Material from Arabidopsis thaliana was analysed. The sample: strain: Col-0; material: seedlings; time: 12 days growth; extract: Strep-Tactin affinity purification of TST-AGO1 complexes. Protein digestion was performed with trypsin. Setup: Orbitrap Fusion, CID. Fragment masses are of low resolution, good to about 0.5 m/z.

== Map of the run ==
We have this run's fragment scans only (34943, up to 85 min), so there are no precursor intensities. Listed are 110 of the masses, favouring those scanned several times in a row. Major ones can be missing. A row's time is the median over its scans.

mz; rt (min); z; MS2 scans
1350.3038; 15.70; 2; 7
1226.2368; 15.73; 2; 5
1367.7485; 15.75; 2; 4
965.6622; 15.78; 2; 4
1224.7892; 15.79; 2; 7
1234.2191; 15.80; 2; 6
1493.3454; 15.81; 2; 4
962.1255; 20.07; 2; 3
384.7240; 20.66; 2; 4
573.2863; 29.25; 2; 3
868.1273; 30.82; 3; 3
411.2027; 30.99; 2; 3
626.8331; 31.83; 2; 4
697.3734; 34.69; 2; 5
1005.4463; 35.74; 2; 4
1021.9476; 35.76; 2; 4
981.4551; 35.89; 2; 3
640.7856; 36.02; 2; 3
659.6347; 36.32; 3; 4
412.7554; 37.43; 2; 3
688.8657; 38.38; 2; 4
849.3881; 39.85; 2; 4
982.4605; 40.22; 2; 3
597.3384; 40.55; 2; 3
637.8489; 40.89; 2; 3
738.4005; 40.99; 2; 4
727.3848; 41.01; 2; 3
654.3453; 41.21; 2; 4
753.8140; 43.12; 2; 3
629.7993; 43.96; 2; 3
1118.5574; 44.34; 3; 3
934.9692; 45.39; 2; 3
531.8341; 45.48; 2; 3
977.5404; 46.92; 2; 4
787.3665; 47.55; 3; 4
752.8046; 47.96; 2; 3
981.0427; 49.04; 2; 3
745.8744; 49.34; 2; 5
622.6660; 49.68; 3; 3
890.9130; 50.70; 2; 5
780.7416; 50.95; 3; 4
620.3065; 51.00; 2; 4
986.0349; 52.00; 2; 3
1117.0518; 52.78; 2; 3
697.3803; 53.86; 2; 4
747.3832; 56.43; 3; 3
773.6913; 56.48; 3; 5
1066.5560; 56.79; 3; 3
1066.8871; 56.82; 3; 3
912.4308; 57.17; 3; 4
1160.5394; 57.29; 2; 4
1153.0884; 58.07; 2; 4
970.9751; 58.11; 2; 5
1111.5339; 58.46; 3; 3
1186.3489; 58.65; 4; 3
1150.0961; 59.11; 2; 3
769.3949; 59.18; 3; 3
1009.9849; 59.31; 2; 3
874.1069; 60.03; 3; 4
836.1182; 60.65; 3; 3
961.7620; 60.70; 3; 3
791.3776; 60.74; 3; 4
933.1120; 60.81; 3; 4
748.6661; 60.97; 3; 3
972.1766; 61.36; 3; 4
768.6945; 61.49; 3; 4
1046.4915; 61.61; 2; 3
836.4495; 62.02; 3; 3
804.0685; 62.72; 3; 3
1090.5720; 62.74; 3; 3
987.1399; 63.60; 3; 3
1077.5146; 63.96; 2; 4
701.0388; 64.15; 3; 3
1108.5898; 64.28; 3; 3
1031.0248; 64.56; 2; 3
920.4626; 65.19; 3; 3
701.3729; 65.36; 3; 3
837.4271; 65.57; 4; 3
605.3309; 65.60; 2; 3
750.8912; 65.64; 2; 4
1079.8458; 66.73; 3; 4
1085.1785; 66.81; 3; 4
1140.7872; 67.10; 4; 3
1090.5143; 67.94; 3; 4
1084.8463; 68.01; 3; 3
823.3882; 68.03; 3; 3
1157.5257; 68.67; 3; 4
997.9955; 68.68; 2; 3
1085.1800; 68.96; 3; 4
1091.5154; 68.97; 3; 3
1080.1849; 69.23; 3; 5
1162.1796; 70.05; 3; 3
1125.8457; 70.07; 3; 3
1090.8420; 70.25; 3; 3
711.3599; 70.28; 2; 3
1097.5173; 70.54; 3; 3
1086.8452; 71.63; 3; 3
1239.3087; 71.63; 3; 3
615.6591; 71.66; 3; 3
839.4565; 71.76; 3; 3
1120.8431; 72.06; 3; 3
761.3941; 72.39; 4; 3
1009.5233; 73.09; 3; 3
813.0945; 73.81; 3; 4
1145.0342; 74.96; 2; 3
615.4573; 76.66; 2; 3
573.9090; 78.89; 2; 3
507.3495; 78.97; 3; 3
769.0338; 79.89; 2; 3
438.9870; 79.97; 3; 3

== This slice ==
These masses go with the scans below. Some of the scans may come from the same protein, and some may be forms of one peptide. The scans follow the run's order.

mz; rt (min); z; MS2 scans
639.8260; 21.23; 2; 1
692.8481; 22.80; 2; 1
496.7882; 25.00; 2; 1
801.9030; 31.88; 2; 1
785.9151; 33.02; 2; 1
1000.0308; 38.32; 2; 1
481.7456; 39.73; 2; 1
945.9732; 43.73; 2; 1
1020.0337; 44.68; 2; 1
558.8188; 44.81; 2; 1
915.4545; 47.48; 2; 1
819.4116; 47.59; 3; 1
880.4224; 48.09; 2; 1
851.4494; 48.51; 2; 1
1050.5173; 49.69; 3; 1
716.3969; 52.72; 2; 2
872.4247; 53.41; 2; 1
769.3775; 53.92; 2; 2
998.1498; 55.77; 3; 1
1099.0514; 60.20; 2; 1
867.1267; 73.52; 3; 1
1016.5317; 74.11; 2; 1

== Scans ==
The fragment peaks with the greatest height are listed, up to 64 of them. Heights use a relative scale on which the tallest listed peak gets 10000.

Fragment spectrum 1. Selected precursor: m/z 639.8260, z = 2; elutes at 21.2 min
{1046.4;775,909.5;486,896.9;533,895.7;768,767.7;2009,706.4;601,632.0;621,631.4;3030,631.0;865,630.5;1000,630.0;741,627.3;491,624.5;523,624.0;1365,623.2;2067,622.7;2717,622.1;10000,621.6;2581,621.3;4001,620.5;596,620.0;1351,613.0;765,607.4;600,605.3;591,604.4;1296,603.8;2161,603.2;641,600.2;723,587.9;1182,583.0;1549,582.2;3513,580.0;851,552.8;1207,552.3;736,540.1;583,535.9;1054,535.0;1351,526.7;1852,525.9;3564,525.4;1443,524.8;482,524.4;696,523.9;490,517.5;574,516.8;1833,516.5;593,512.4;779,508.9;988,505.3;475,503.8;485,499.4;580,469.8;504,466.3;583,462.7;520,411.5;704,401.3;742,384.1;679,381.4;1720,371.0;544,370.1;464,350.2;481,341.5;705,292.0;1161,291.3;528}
Peak labels:
540.1,y4+
767.7,y6+
516.8,y8++
582.2,y9++
384.1,b3+
512.4,b4+
552.8,b9++
631.0,precursor-H2O++
Call: DMHQKVEHVR - very high, 98%

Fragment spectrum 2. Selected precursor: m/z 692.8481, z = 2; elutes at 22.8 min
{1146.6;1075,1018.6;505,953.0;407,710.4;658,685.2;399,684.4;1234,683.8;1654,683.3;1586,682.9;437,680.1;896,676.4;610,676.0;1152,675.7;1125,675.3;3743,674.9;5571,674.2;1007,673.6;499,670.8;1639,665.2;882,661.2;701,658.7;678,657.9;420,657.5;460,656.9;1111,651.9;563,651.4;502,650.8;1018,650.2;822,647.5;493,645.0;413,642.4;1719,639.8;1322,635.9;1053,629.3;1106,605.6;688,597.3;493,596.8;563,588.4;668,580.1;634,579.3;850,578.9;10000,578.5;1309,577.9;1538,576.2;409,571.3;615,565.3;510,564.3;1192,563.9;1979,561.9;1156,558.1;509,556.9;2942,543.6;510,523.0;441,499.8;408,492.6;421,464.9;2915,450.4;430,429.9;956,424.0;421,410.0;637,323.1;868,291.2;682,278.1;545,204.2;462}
Peak labels:
588.4,y5+
675.3,y6+
1146.6,y10+
642.4,y11++
710.4,b6+
571.3,y5-NH3+
657.5,y6-H2O+
578.5,b5-NH3+
683.8,precursor-H2O++
Call: THEKVDSLGENR - high, 90%

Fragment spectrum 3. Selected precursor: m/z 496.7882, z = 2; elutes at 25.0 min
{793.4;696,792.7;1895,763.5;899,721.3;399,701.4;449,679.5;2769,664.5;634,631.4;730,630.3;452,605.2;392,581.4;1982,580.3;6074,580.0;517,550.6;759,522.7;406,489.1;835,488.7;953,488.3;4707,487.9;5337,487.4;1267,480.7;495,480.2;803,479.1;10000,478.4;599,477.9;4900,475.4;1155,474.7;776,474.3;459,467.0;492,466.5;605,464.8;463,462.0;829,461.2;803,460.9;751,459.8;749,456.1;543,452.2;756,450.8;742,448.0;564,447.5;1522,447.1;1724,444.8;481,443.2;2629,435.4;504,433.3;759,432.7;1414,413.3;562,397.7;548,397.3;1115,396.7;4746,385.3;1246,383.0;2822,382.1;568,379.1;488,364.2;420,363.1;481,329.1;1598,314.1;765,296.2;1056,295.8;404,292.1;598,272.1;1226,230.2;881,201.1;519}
Peak labels:
272.1,y2+
329.1,y3+
443.2,y4+
580.3,y5+
679.5,y6+
792.7,y7+
396.7,y7++
447.5,y8++
201.1,b2+
314.1,b3+
413.3,b4+
664.5,b6+
721.3,b7+
296.2,b3-H2O+
487.9,precursor-H2O++
581.4,y5+ 13C
Call: VTIVHNGPR - very high, 99%

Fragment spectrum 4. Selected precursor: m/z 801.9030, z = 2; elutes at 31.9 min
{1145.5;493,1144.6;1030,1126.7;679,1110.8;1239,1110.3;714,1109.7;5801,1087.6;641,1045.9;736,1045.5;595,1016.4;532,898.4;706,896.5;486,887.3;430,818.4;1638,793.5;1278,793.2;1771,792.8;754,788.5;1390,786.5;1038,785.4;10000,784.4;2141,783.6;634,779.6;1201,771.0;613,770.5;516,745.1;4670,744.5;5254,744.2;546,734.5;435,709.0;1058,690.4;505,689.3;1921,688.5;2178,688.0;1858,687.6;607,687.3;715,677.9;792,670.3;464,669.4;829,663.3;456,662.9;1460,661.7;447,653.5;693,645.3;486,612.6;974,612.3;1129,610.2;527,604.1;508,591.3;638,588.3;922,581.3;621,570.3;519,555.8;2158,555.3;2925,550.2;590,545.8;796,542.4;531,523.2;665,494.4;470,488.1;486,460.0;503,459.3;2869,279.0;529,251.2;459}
Peak labels:
688.5,y6+
785.4,y7+
1109.7,y10+
555.3,y10++
612.3,y11++
662.9,y12++
744.5,y13++
494.4,b4+
591.3,b5+
818.4,b7+
687.3,b6-H2O+
898.4,b8-NH3+
251.2,a2+
1087.6,a10+
793.2,precursor-H2O++
786.5,y7+ 13C
Call: DYTNPNLPAEQKGR - very high, 99%

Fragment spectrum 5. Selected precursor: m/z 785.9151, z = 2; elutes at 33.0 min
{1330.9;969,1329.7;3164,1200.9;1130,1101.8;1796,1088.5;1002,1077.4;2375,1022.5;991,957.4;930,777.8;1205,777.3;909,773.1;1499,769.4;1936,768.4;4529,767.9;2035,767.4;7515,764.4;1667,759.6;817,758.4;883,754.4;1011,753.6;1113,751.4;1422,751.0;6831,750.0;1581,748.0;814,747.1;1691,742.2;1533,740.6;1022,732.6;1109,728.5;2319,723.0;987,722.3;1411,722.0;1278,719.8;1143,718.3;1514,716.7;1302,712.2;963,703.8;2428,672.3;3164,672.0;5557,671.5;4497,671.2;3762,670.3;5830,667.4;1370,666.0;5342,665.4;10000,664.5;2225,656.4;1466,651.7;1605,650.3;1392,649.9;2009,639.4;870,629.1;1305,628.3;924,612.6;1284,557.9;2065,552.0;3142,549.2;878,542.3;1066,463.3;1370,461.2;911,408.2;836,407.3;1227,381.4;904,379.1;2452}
Peak labels:
664.5,y6+
1101.8,y10+
1329.7,y12+
665.4,y12++
1022.5,b9+
549.2,y5+ or b5-H2O+
777.3,precursor-H2O++
Call: IQPMPKPDDTVTTK - high, 90%

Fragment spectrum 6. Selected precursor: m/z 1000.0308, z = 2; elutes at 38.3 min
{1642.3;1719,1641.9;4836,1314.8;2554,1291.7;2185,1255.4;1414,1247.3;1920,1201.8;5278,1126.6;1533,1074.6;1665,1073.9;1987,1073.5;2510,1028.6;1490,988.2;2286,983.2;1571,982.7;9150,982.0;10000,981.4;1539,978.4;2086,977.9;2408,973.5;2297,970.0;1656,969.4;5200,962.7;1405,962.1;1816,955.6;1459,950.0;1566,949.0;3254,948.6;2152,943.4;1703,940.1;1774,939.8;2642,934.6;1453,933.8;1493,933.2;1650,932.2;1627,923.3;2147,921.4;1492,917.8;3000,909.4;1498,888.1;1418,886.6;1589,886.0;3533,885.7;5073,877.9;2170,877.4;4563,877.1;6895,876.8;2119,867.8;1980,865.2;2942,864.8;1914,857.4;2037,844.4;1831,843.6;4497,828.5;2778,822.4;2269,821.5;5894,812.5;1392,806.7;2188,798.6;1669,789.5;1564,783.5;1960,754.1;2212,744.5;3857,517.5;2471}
Peak labels:
517.5,y5+
744.5,y7+
843.6,y8+
1073.5,y10+
1201.8,y11+
1314.8,y12+
1641.9,y15+
885.7,y16++
798.6,b7+
955.6,y9-NH3+
844.4,y8+ 13C
Call: TQQPTEIKTEVNLGTSPR - very high, 99%

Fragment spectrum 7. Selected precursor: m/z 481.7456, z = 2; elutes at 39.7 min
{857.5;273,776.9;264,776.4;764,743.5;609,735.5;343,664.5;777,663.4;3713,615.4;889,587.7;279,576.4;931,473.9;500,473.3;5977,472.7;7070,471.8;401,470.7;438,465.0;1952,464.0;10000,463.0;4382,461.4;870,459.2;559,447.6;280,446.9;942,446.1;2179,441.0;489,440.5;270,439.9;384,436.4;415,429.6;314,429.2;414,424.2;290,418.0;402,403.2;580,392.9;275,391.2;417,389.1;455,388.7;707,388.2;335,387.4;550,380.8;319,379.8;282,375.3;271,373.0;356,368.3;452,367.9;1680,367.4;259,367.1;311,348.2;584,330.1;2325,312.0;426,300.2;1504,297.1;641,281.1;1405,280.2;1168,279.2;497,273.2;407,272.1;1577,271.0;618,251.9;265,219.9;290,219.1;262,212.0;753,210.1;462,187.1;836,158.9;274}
Peak labels:
348.2,y3+
461.4,y4+
576.4,y5+
663.4,y6+
776.4,y7+
187.1,b2+
300.2,b3+
387.4,b4+
615.4,b6+
743.5,b7+
857.5,b8+
272.1,a3+
472.7,precursor-H2O++
664.5,y6+ 13C
Call: DALSDLKNS - very high, 99%

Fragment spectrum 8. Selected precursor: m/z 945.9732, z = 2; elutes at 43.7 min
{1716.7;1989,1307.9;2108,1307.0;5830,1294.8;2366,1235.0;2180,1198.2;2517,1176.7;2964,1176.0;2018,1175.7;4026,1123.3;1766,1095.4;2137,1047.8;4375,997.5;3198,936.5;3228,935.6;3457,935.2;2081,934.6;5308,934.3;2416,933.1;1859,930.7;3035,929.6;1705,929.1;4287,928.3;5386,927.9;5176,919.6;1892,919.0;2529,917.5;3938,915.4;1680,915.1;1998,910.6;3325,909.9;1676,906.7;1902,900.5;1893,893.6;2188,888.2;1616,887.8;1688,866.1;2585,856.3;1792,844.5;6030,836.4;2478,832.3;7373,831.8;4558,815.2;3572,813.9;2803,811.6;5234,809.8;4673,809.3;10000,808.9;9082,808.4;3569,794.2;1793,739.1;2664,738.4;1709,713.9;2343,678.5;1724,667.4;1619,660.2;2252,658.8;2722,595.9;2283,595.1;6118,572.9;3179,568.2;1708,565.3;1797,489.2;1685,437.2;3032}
Peak labels:
437.2,y3+
565.3,y4+
678.5,y5+
934.6,y7+
1047.8,y8+
1175.7,y9+
1307.0,y10+
910.6,y14++
844.5,b7+
1716.7,b14+
568.2,b5-NH3+
929.6,a8+
1307.9,y10+ 13C
Call: AKEQQMQIQQLQMMR - very high, 99%

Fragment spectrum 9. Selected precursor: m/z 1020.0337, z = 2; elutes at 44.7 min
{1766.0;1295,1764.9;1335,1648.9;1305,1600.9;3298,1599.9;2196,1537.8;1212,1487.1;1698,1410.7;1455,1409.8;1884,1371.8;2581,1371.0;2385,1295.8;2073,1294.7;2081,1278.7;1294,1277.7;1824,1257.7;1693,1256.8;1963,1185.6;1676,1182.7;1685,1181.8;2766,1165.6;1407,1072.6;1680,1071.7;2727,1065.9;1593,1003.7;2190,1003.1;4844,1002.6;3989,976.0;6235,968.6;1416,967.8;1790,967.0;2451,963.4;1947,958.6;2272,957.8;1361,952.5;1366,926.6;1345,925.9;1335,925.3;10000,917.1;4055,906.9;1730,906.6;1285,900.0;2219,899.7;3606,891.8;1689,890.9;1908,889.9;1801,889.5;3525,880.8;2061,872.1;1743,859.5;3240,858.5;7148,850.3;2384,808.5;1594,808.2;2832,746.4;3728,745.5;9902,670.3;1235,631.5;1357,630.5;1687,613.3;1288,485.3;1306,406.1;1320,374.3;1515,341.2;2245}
Peak labels:
374.3,y3+
630.5,y5+
745.5,y6+
858.5,y7+
1071.7,y9+
1256.8,y11+
1599.9,y14+
899.7,y16++
341.2,b3+
1181.8,b11+
1294.7,b12+
1409.8,b13+
1537.8,b14+
1764.9,b16+
485.3,y4-NH3+
1277.7,b12-NH3+
1648.9,b15-NH3+
746.4,y6+ 13C
859.5,y7+ 13C
1072.6,y9+ 13C
1257.7,y11+ 13C
1278.7,b12-NH3+ 13C
1295.8,b12+ 13C
1410.7,b13+ 13C
1766.0,b16+ 13C
Call: IQVVNDNGQNVLDQQVQK - very high, 99%

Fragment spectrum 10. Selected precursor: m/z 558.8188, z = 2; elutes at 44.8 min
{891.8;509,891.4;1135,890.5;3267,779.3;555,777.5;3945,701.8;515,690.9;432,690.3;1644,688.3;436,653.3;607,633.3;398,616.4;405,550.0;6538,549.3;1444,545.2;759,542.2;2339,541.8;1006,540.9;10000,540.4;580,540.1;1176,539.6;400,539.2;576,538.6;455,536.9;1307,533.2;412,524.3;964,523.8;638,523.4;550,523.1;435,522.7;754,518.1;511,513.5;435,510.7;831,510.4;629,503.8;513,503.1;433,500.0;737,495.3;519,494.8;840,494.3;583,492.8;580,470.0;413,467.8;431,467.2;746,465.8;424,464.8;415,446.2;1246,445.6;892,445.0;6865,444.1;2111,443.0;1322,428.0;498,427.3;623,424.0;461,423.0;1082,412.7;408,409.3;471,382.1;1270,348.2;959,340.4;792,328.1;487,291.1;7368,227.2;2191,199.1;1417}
Peak labels:
291.1,y3+
633.3,y6+
690.3,y7+
777.5,y8+
890.5,y9+
227.2,b2+
340.4,b3+
427.3,b4+
409.3,b4-H2O+
199.1,a2+
550.0,precursor-H2O++
891.4,y9+ 13C
Call: LLLSGDLNGSK - very high, 99%

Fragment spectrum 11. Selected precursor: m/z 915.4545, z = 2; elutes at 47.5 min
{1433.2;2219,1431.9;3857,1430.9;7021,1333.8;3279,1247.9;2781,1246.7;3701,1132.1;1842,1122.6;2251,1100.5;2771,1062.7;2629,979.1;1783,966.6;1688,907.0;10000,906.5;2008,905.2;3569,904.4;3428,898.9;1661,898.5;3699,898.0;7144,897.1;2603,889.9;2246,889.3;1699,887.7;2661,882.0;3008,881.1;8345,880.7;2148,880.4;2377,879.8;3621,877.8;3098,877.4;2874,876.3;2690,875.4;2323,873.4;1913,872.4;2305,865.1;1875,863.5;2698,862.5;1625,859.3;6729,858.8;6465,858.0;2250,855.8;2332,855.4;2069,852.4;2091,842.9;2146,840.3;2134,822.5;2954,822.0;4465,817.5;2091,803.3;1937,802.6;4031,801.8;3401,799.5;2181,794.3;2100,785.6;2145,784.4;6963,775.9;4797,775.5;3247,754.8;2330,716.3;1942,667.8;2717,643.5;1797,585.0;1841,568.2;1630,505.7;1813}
Peak labels:
1246.7,y12+
1333.8,y13+
1430.9,y14+
784.4,y15++
794.3,b7+
906.5,precursor-H2O++
1247.9,y12+ 13C
1431.9,y14+ 13C
Call: FDHPSPLASGGIFQNSR - high, 90%

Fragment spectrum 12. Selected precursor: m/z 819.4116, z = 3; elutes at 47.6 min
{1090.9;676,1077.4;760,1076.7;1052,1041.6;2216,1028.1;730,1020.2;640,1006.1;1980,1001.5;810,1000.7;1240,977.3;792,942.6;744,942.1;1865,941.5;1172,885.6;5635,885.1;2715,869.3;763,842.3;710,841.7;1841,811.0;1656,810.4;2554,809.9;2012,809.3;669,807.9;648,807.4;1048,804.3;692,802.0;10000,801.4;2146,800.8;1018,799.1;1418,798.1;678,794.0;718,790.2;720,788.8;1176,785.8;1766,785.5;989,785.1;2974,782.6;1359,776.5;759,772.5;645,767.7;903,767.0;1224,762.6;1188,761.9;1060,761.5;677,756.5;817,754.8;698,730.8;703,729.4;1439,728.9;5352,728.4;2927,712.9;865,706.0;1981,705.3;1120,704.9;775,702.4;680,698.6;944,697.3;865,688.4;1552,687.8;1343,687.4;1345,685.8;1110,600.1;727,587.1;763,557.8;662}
Peak labels:
728.4,y14++
785.1,y15++
841.7,y16++
885.1,y17++
1076.7,y21++
687.4,b7+
1000.7,b10+
756.5,b8-H2O+
1001.5,b10+ 13C
Call: SSEAAQLSLLPSVSDSSHASQPTR as its M+1 isotope - moderate, 80%

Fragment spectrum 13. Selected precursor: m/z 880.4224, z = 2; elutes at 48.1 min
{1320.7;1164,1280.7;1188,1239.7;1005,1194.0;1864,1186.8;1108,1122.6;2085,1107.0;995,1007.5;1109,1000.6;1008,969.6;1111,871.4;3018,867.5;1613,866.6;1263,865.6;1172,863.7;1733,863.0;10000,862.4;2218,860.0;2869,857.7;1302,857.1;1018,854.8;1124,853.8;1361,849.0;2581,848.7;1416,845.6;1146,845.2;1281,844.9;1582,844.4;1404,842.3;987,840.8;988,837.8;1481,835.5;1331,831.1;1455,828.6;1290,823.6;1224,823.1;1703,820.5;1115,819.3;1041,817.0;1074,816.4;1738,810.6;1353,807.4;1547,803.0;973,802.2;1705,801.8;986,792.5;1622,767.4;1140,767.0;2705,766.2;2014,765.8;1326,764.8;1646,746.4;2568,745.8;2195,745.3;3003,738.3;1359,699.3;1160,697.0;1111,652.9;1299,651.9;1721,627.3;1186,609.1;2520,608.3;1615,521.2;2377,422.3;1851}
Peak labels:
422.3,y4+
521.2,y5+
792.5,y8+
1007.5,y10+
1122.6,y11+
1280.7,y13+
1239.7,b13+
871.4,precursor-H2O++
Call: FGGM(ox)ASADQSTGIVFGAK - high, 90%

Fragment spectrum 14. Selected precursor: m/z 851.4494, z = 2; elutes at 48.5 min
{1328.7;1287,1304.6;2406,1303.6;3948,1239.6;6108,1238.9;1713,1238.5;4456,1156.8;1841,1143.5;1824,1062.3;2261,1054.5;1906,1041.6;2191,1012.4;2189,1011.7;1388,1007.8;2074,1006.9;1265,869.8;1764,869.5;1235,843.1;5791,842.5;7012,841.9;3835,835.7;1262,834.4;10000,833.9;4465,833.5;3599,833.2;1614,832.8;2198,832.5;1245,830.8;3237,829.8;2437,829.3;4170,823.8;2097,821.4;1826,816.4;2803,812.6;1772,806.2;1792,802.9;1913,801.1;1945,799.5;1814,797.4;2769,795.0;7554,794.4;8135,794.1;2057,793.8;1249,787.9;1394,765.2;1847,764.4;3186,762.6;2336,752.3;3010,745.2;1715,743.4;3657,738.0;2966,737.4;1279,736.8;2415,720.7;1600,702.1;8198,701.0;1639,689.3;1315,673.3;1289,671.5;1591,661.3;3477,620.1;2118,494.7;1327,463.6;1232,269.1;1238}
Peak labels:
799.5,y6+
1041.6,y8+
1156.8,y9+
1303.6,y10+
702.1,y11++
752.3,y12++
801.1,y13++
661.3,b6+
1328.7,b11+
842.5,precursor-H2O++
1304.6,y10+ 13C
Call: TPTVFDNKYYVNLK - very high, 99%

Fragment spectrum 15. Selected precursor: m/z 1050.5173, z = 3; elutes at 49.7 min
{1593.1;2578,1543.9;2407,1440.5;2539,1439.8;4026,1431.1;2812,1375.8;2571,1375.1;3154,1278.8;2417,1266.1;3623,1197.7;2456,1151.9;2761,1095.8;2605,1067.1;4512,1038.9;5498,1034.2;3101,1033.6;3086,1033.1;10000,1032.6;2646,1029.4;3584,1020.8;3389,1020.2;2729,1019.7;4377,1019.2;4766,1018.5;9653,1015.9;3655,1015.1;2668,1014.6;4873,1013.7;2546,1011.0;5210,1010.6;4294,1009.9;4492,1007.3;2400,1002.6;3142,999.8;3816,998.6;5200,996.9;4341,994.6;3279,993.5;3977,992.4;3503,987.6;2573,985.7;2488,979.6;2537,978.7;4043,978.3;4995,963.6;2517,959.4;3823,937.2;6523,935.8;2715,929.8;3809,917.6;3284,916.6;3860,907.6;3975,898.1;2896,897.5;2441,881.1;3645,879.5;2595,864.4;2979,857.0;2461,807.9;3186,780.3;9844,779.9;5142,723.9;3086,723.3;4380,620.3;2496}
Peak labels:
1266.1,y27++
1439.8,y30++
998.6,y31+++
620.3,b5+
779.9,b15++
916.6,b18++
1010.6,b20++
1067.1,b21++
1095.8,b22++
864.4,b26+++
1375.1,b28++
978.3,b30+++
879.5,y19-H2O++
Call: RDPNHPSLGGPMN(deam)AIGSEGMIGQSNASALAAK - very low, 35%; alternatively RDPN(deam)HPSLGGPMNAIGSEGMIGQSNASALAAK - very low, 20%
The doubt is over which residue is modified.

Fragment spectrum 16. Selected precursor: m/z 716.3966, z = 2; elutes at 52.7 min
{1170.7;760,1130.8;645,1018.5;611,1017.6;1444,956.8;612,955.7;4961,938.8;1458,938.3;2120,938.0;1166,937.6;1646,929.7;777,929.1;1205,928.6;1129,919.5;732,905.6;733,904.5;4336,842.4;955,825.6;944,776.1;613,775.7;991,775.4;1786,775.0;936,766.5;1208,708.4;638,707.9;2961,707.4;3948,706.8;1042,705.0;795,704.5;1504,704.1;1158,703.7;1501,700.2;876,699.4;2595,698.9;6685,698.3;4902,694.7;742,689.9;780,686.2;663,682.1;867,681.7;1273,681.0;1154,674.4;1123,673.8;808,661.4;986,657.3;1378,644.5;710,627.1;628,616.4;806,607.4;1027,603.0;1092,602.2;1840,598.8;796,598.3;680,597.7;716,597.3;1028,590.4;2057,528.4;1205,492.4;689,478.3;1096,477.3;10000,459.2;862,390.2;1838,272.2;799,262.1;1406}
Peak labels:
262.1,y2+
390.2,y3+
477.3,y4+
590.4,y5+
661.4,y6+
775.4,y7+
904.5,y8+
1017.6,y9+
1130.8,y10+
616.4,y11++
528.4,b5+
842.4,b8+
955.7,b9+
1170.7,b11+
644.5,y6-NH3+
825.6,b8-NH3+
937.6,b9-H2O+
707.4,precursor-H2O++
478.3,y4+ 13C
905.6,y8+ 13C
956.8,b9+ 13C
1018.5,y9+ 13C
Call: VTTLLENALSQSR - very high, 99%

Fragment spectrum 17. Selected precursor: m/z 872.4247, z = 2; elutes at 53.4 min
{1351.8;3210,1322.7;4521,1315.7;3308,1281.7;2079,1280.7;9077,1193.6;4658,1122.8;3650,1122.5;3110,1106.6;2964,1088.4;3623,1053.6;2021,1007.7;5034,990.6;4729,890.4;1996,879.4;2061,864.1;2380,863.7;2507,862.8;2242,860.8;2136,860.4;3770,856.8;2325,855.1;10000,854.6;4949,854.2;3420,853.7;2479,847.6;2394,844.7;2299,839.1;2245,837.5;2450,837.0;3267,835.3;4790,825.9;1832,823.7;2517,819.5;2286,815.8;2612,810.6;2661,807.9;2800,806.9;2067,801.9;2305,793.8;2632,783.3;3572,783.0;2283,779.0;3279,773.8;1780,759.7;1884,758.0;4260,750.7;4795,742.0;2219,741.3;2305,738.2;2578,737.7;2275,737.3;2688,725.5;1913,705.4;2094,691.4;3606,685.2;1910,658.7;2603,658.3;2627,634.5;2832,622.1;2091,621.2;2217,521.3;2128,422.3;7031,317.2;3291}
Relative to scan 13, the neutral mass is about 16.00 Da lighter. Shared peaks include scan 13's y4+, y5+, y10+, y11+ and y13+.
Peak labels:
422.3,y4+
521.3,y5+
634.5,y6+
691.4,y7+
879.4,y9+
1007.7,y10+
1122.8,y11+
1193.6,y12+
1280.7,y13+
1351.8,y14+
737.3,b8+
1053.6,b11+
1322.7,b14+
863.7,precursor-H2O++
1281.7,y13+ 13C
Call: FGGMASADQSTGIVFGAK - very high, 99%

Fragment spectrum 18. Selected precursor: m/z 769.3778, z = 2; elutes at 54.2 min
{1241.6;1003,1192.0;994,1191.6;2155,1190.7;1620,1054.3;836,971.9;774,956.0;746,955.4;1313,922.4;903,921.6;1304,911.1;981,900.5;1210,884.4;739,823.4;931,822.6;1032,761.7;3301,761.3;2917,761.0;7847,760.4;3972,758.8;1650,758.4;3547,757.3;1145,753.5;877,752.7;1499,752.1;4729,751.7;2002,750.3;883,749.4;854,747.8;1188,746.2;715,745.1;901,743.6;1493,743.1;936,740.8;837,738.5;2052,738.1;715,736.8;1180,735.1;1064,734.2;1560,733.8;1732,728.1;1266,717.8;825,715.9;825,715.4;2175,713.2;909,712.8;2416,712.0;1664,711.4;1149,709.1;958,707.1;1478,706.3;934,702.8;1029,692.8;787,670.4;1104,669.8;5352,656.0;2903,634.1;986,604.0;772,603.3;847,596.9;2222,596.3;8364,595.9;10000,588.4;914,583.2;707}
Peak labels: none
Call: unidentified

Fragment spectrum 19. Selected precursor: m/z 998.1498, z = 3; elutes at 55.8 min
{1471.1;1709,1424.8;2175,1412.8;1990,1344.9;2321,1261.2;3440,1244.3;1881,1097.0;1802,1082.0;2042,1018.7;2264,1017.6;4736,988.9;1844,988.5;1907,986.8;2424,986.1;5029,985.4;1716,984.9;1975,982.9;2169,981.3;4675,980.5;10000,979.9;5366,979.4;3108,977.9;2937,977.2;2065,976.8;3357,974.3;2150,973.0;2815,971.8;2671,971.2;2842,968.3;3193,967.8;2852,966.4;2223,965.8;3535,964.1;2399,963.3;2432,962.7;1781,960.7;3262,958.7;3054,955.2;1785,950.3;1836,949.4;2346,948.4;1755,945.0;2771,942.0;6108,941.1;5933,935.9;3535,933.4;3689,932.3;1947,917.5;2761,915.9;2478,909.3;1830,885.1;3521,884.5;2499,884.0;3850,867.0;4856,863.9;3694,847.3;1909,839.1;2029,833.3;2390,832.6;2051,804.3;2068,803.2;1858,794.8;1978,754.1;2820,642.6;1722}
Peak labels:
832.6,y9+
960.7,y10+
1017.6,y11+
932.3,b19++
988.5,b20++
1018.7,y11+ 13C
Call: DPNHPSLGGPMNAIGSEGMIGQSNASALAAK - low, 60%

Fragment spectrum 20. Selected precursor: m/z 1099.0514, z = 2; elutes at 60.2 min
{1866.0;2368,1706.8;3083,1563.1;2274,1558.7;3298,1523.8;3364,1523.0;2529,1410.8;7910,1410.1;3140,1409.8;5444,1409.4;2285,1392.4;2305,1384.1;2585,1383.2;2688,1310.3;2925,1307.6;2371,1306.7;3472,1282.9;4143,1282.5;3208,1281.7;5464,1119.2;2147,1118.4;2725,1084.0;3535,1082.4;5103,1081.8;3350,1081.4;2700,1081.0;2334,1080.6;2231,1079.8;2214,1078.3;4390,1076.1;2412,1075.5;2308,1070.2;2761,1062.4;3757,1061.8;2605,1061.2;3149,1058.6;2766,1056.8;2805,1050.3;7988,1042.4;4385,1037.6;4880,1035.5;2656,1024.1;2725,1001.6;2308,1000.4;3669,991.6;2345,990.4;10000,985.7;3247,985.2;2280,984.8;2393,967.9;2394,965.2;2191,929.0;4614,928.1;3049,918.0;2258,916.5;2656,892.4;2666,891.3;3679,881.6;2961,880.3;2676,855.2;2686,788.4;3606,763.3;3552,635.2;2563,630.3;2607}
Peak labels:
635.2,y6+
763.3,y7+
891.3,y8+
990.4,y9+
1118.4,y10+
1281.7,y11+
1409.8,y12+
1523.0,y13+
1706.8,y15+
918.0,y16++
788.4,b8+
916.5,b9+
1079.8,b10+
1306.7,b12+
892.4,y8+ 13C
1119.2,y10+ 13C
1307.6,b12+ 13C
Call: SAGFQALIQYQVQQC(cam)AASAR - very high, 99%

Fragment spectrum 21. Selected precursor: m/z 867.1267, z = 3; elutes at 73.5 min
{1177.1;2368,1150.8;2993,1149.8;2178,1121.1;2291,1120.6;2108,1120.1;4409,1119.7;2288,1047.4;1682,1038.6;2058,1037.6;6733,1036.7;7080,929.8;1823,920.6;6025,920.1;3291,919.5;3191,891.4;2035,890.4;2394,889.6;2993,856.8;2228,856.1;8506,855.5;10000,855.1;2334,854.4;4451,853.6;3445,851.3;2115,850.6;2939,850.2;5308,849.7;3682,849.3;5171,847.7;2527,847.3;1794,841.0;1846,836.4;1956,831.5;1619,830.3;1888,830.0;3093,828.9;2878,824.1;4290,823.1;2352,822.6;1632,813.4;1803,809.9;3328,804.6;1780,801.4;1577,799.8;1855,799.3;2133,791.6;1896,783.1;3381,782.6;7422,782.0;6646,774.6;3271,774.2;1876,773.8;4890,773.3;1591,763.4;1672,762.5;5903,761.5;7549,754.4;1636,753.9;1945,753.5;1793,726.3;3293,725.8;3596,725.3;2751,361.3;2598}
Peak labels:
361.3,y3+
761.5,y7+
889.6,y8+
1036.7,y9+
1149.8,y10+
809.9,y14++
828.9,y22+++
725.8,b13++
782.0,b14++
855.5,b15++
919.5,b16++
1119.7,b20++
Call: NVGHEISENDLLQLFQPFGVITK as its M+1 isotope - moderate, 65%

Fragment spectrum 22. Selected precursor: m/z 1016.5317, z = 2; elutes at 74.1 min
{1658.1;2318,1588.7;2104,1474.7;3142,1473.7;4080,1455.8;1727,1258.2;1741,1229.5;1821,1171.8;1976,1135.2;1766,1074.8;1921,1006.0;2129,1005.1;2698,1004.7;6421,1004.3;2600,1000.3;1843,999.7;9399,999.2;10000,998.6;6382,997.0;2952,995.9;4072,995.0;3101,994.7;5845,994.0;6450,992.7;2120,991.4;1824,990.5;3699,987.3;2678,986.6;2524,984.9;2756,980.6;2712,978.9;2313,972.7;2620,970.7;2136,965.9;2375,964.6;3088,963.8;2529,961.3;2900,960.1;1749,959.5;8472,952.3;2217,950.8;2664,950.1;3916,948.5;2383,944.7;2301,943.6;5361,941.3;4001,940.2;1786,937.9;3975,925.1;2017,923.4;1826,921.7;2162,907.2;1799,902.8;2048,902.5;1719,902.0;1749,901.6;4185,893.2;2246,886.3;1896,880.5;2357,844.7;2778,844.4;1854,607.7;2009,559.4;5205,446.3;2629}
Peak labels:
446.3,y4+
559.4,y5+
844.7,y8+
943.6,y9+
1171.8,y11+
1588.7,y15+
902.8,y18++
959.5,y19++
990.5,b10+
1473.7,b15+
1658.1,b17+
1455.8,b15-H2O+
950.1,b19++ or y19-H2O++
944.7,y9+ 13C
991.4,b10+ 13C
1474.7,b15+ 13C
Call: DLGGTSTTQEVVDAVIAKLD - very high, 99%

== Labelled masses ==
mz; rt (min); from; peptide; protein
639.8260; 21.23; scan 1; DMHQKVEHVR; CRC
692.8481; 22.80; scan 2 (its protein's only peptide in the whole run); THEKVDSLGENR; ISPF (rests on one peptide)
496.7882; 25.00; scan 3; VTIVHNGPR; FAD/NAD(P)-binding domain-containing protein (A0A654FCJ9)
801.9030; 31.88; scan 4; DYTNPNLPAEQKGR; At1g43190
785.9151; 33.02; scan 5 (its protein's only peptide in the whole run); IQPMPKPDDTVTTK; hypothetical protein (A0A178WFR4) (rests on one peptide)
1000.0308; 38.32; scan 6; TQQPTEIKTEVNLGTSPR; LUH
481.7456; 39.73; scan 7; DALSDLKNS; CHLD
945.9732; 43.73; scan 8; AKEQQMQIQQLQMMR; LUH
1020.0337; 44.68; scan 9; IQVVNDNGQNVLDQQVQK; CRC
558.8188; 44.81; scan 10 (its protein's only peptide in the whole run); LLLSGDLNGSK; SDJ3 (rests on one peptide)
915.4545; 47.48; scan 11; FDHPSPLASGGIFQNSR; At4g26480
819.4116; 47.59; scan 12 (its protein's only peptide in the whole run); SSEAAQLSLLPSVSDSSHASQPTR as its M+1 isotope (uncertain); SDJ3, if the peptide is right (rests on one peptide)
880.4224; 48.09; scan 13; FGGM(ox)ASADQSTGIVFGAK; NUP1
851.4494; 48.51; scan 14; TPTVFDNKYYVNLK; PER32 (or a close relative)
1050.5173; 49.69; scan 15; RDPNHPSLGGPMN(deam)AIGSEGMIGQSNASALAAK (only a guess); LUH, if the peptide is right
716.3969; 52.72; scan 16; VTTLLENALSQSR; At4g26480
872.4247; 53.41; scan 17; FGGMASADQSTGIVFGAK; NUP1
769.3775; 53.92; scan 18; unlabelled; -
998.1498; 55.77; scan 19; DPNHPSLGGPMNAIGSEGMIGQSNASALAAK (uncertain); LUH, if the peptide is right
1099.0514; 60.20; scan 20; SAGFQALIQYQVQQC(cam)AASAR; At1g43190
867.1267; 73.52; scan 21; NVGHEISENDLLQLFQPFGVITK as its M+1 isotope (uncertain); At1g43190, if the peptide is right
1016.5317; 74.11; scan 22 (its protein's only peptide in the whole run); DLGGTSTTQEVVDAVIAKLD; IDH1 (rests on one peptide)

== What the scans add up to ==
- Scans 1 and 9: 2 peptides of 12S seed storage protein CRC (CRC, Q96318). These scans cover residues 191-200 and 414-431 of its 524 residues.
- Scans 4 and 20: 2 peptides of Polypyrimidine tract-binding protein homolog 3 (At1g43190, Q6ICX4). These scans cover residues 136-155 and 191-204 of its 432 residues. Scan 21 may belong here too.
- Scans 6 and 8: 2 peptides of Transcriptional corepressor LEUNIG_HOMOLOG (LUH, O48847). These scans cover residues 86-100 and 196-213 of its 787 residues. Scans 15 and 19 may belong here too.
- Scans 11 and 16: 2 peptides of KH domain-containing protein At4g26480 (At4g26480, Q0WLR1). These scans cover residues 93-122 of its 308 residues.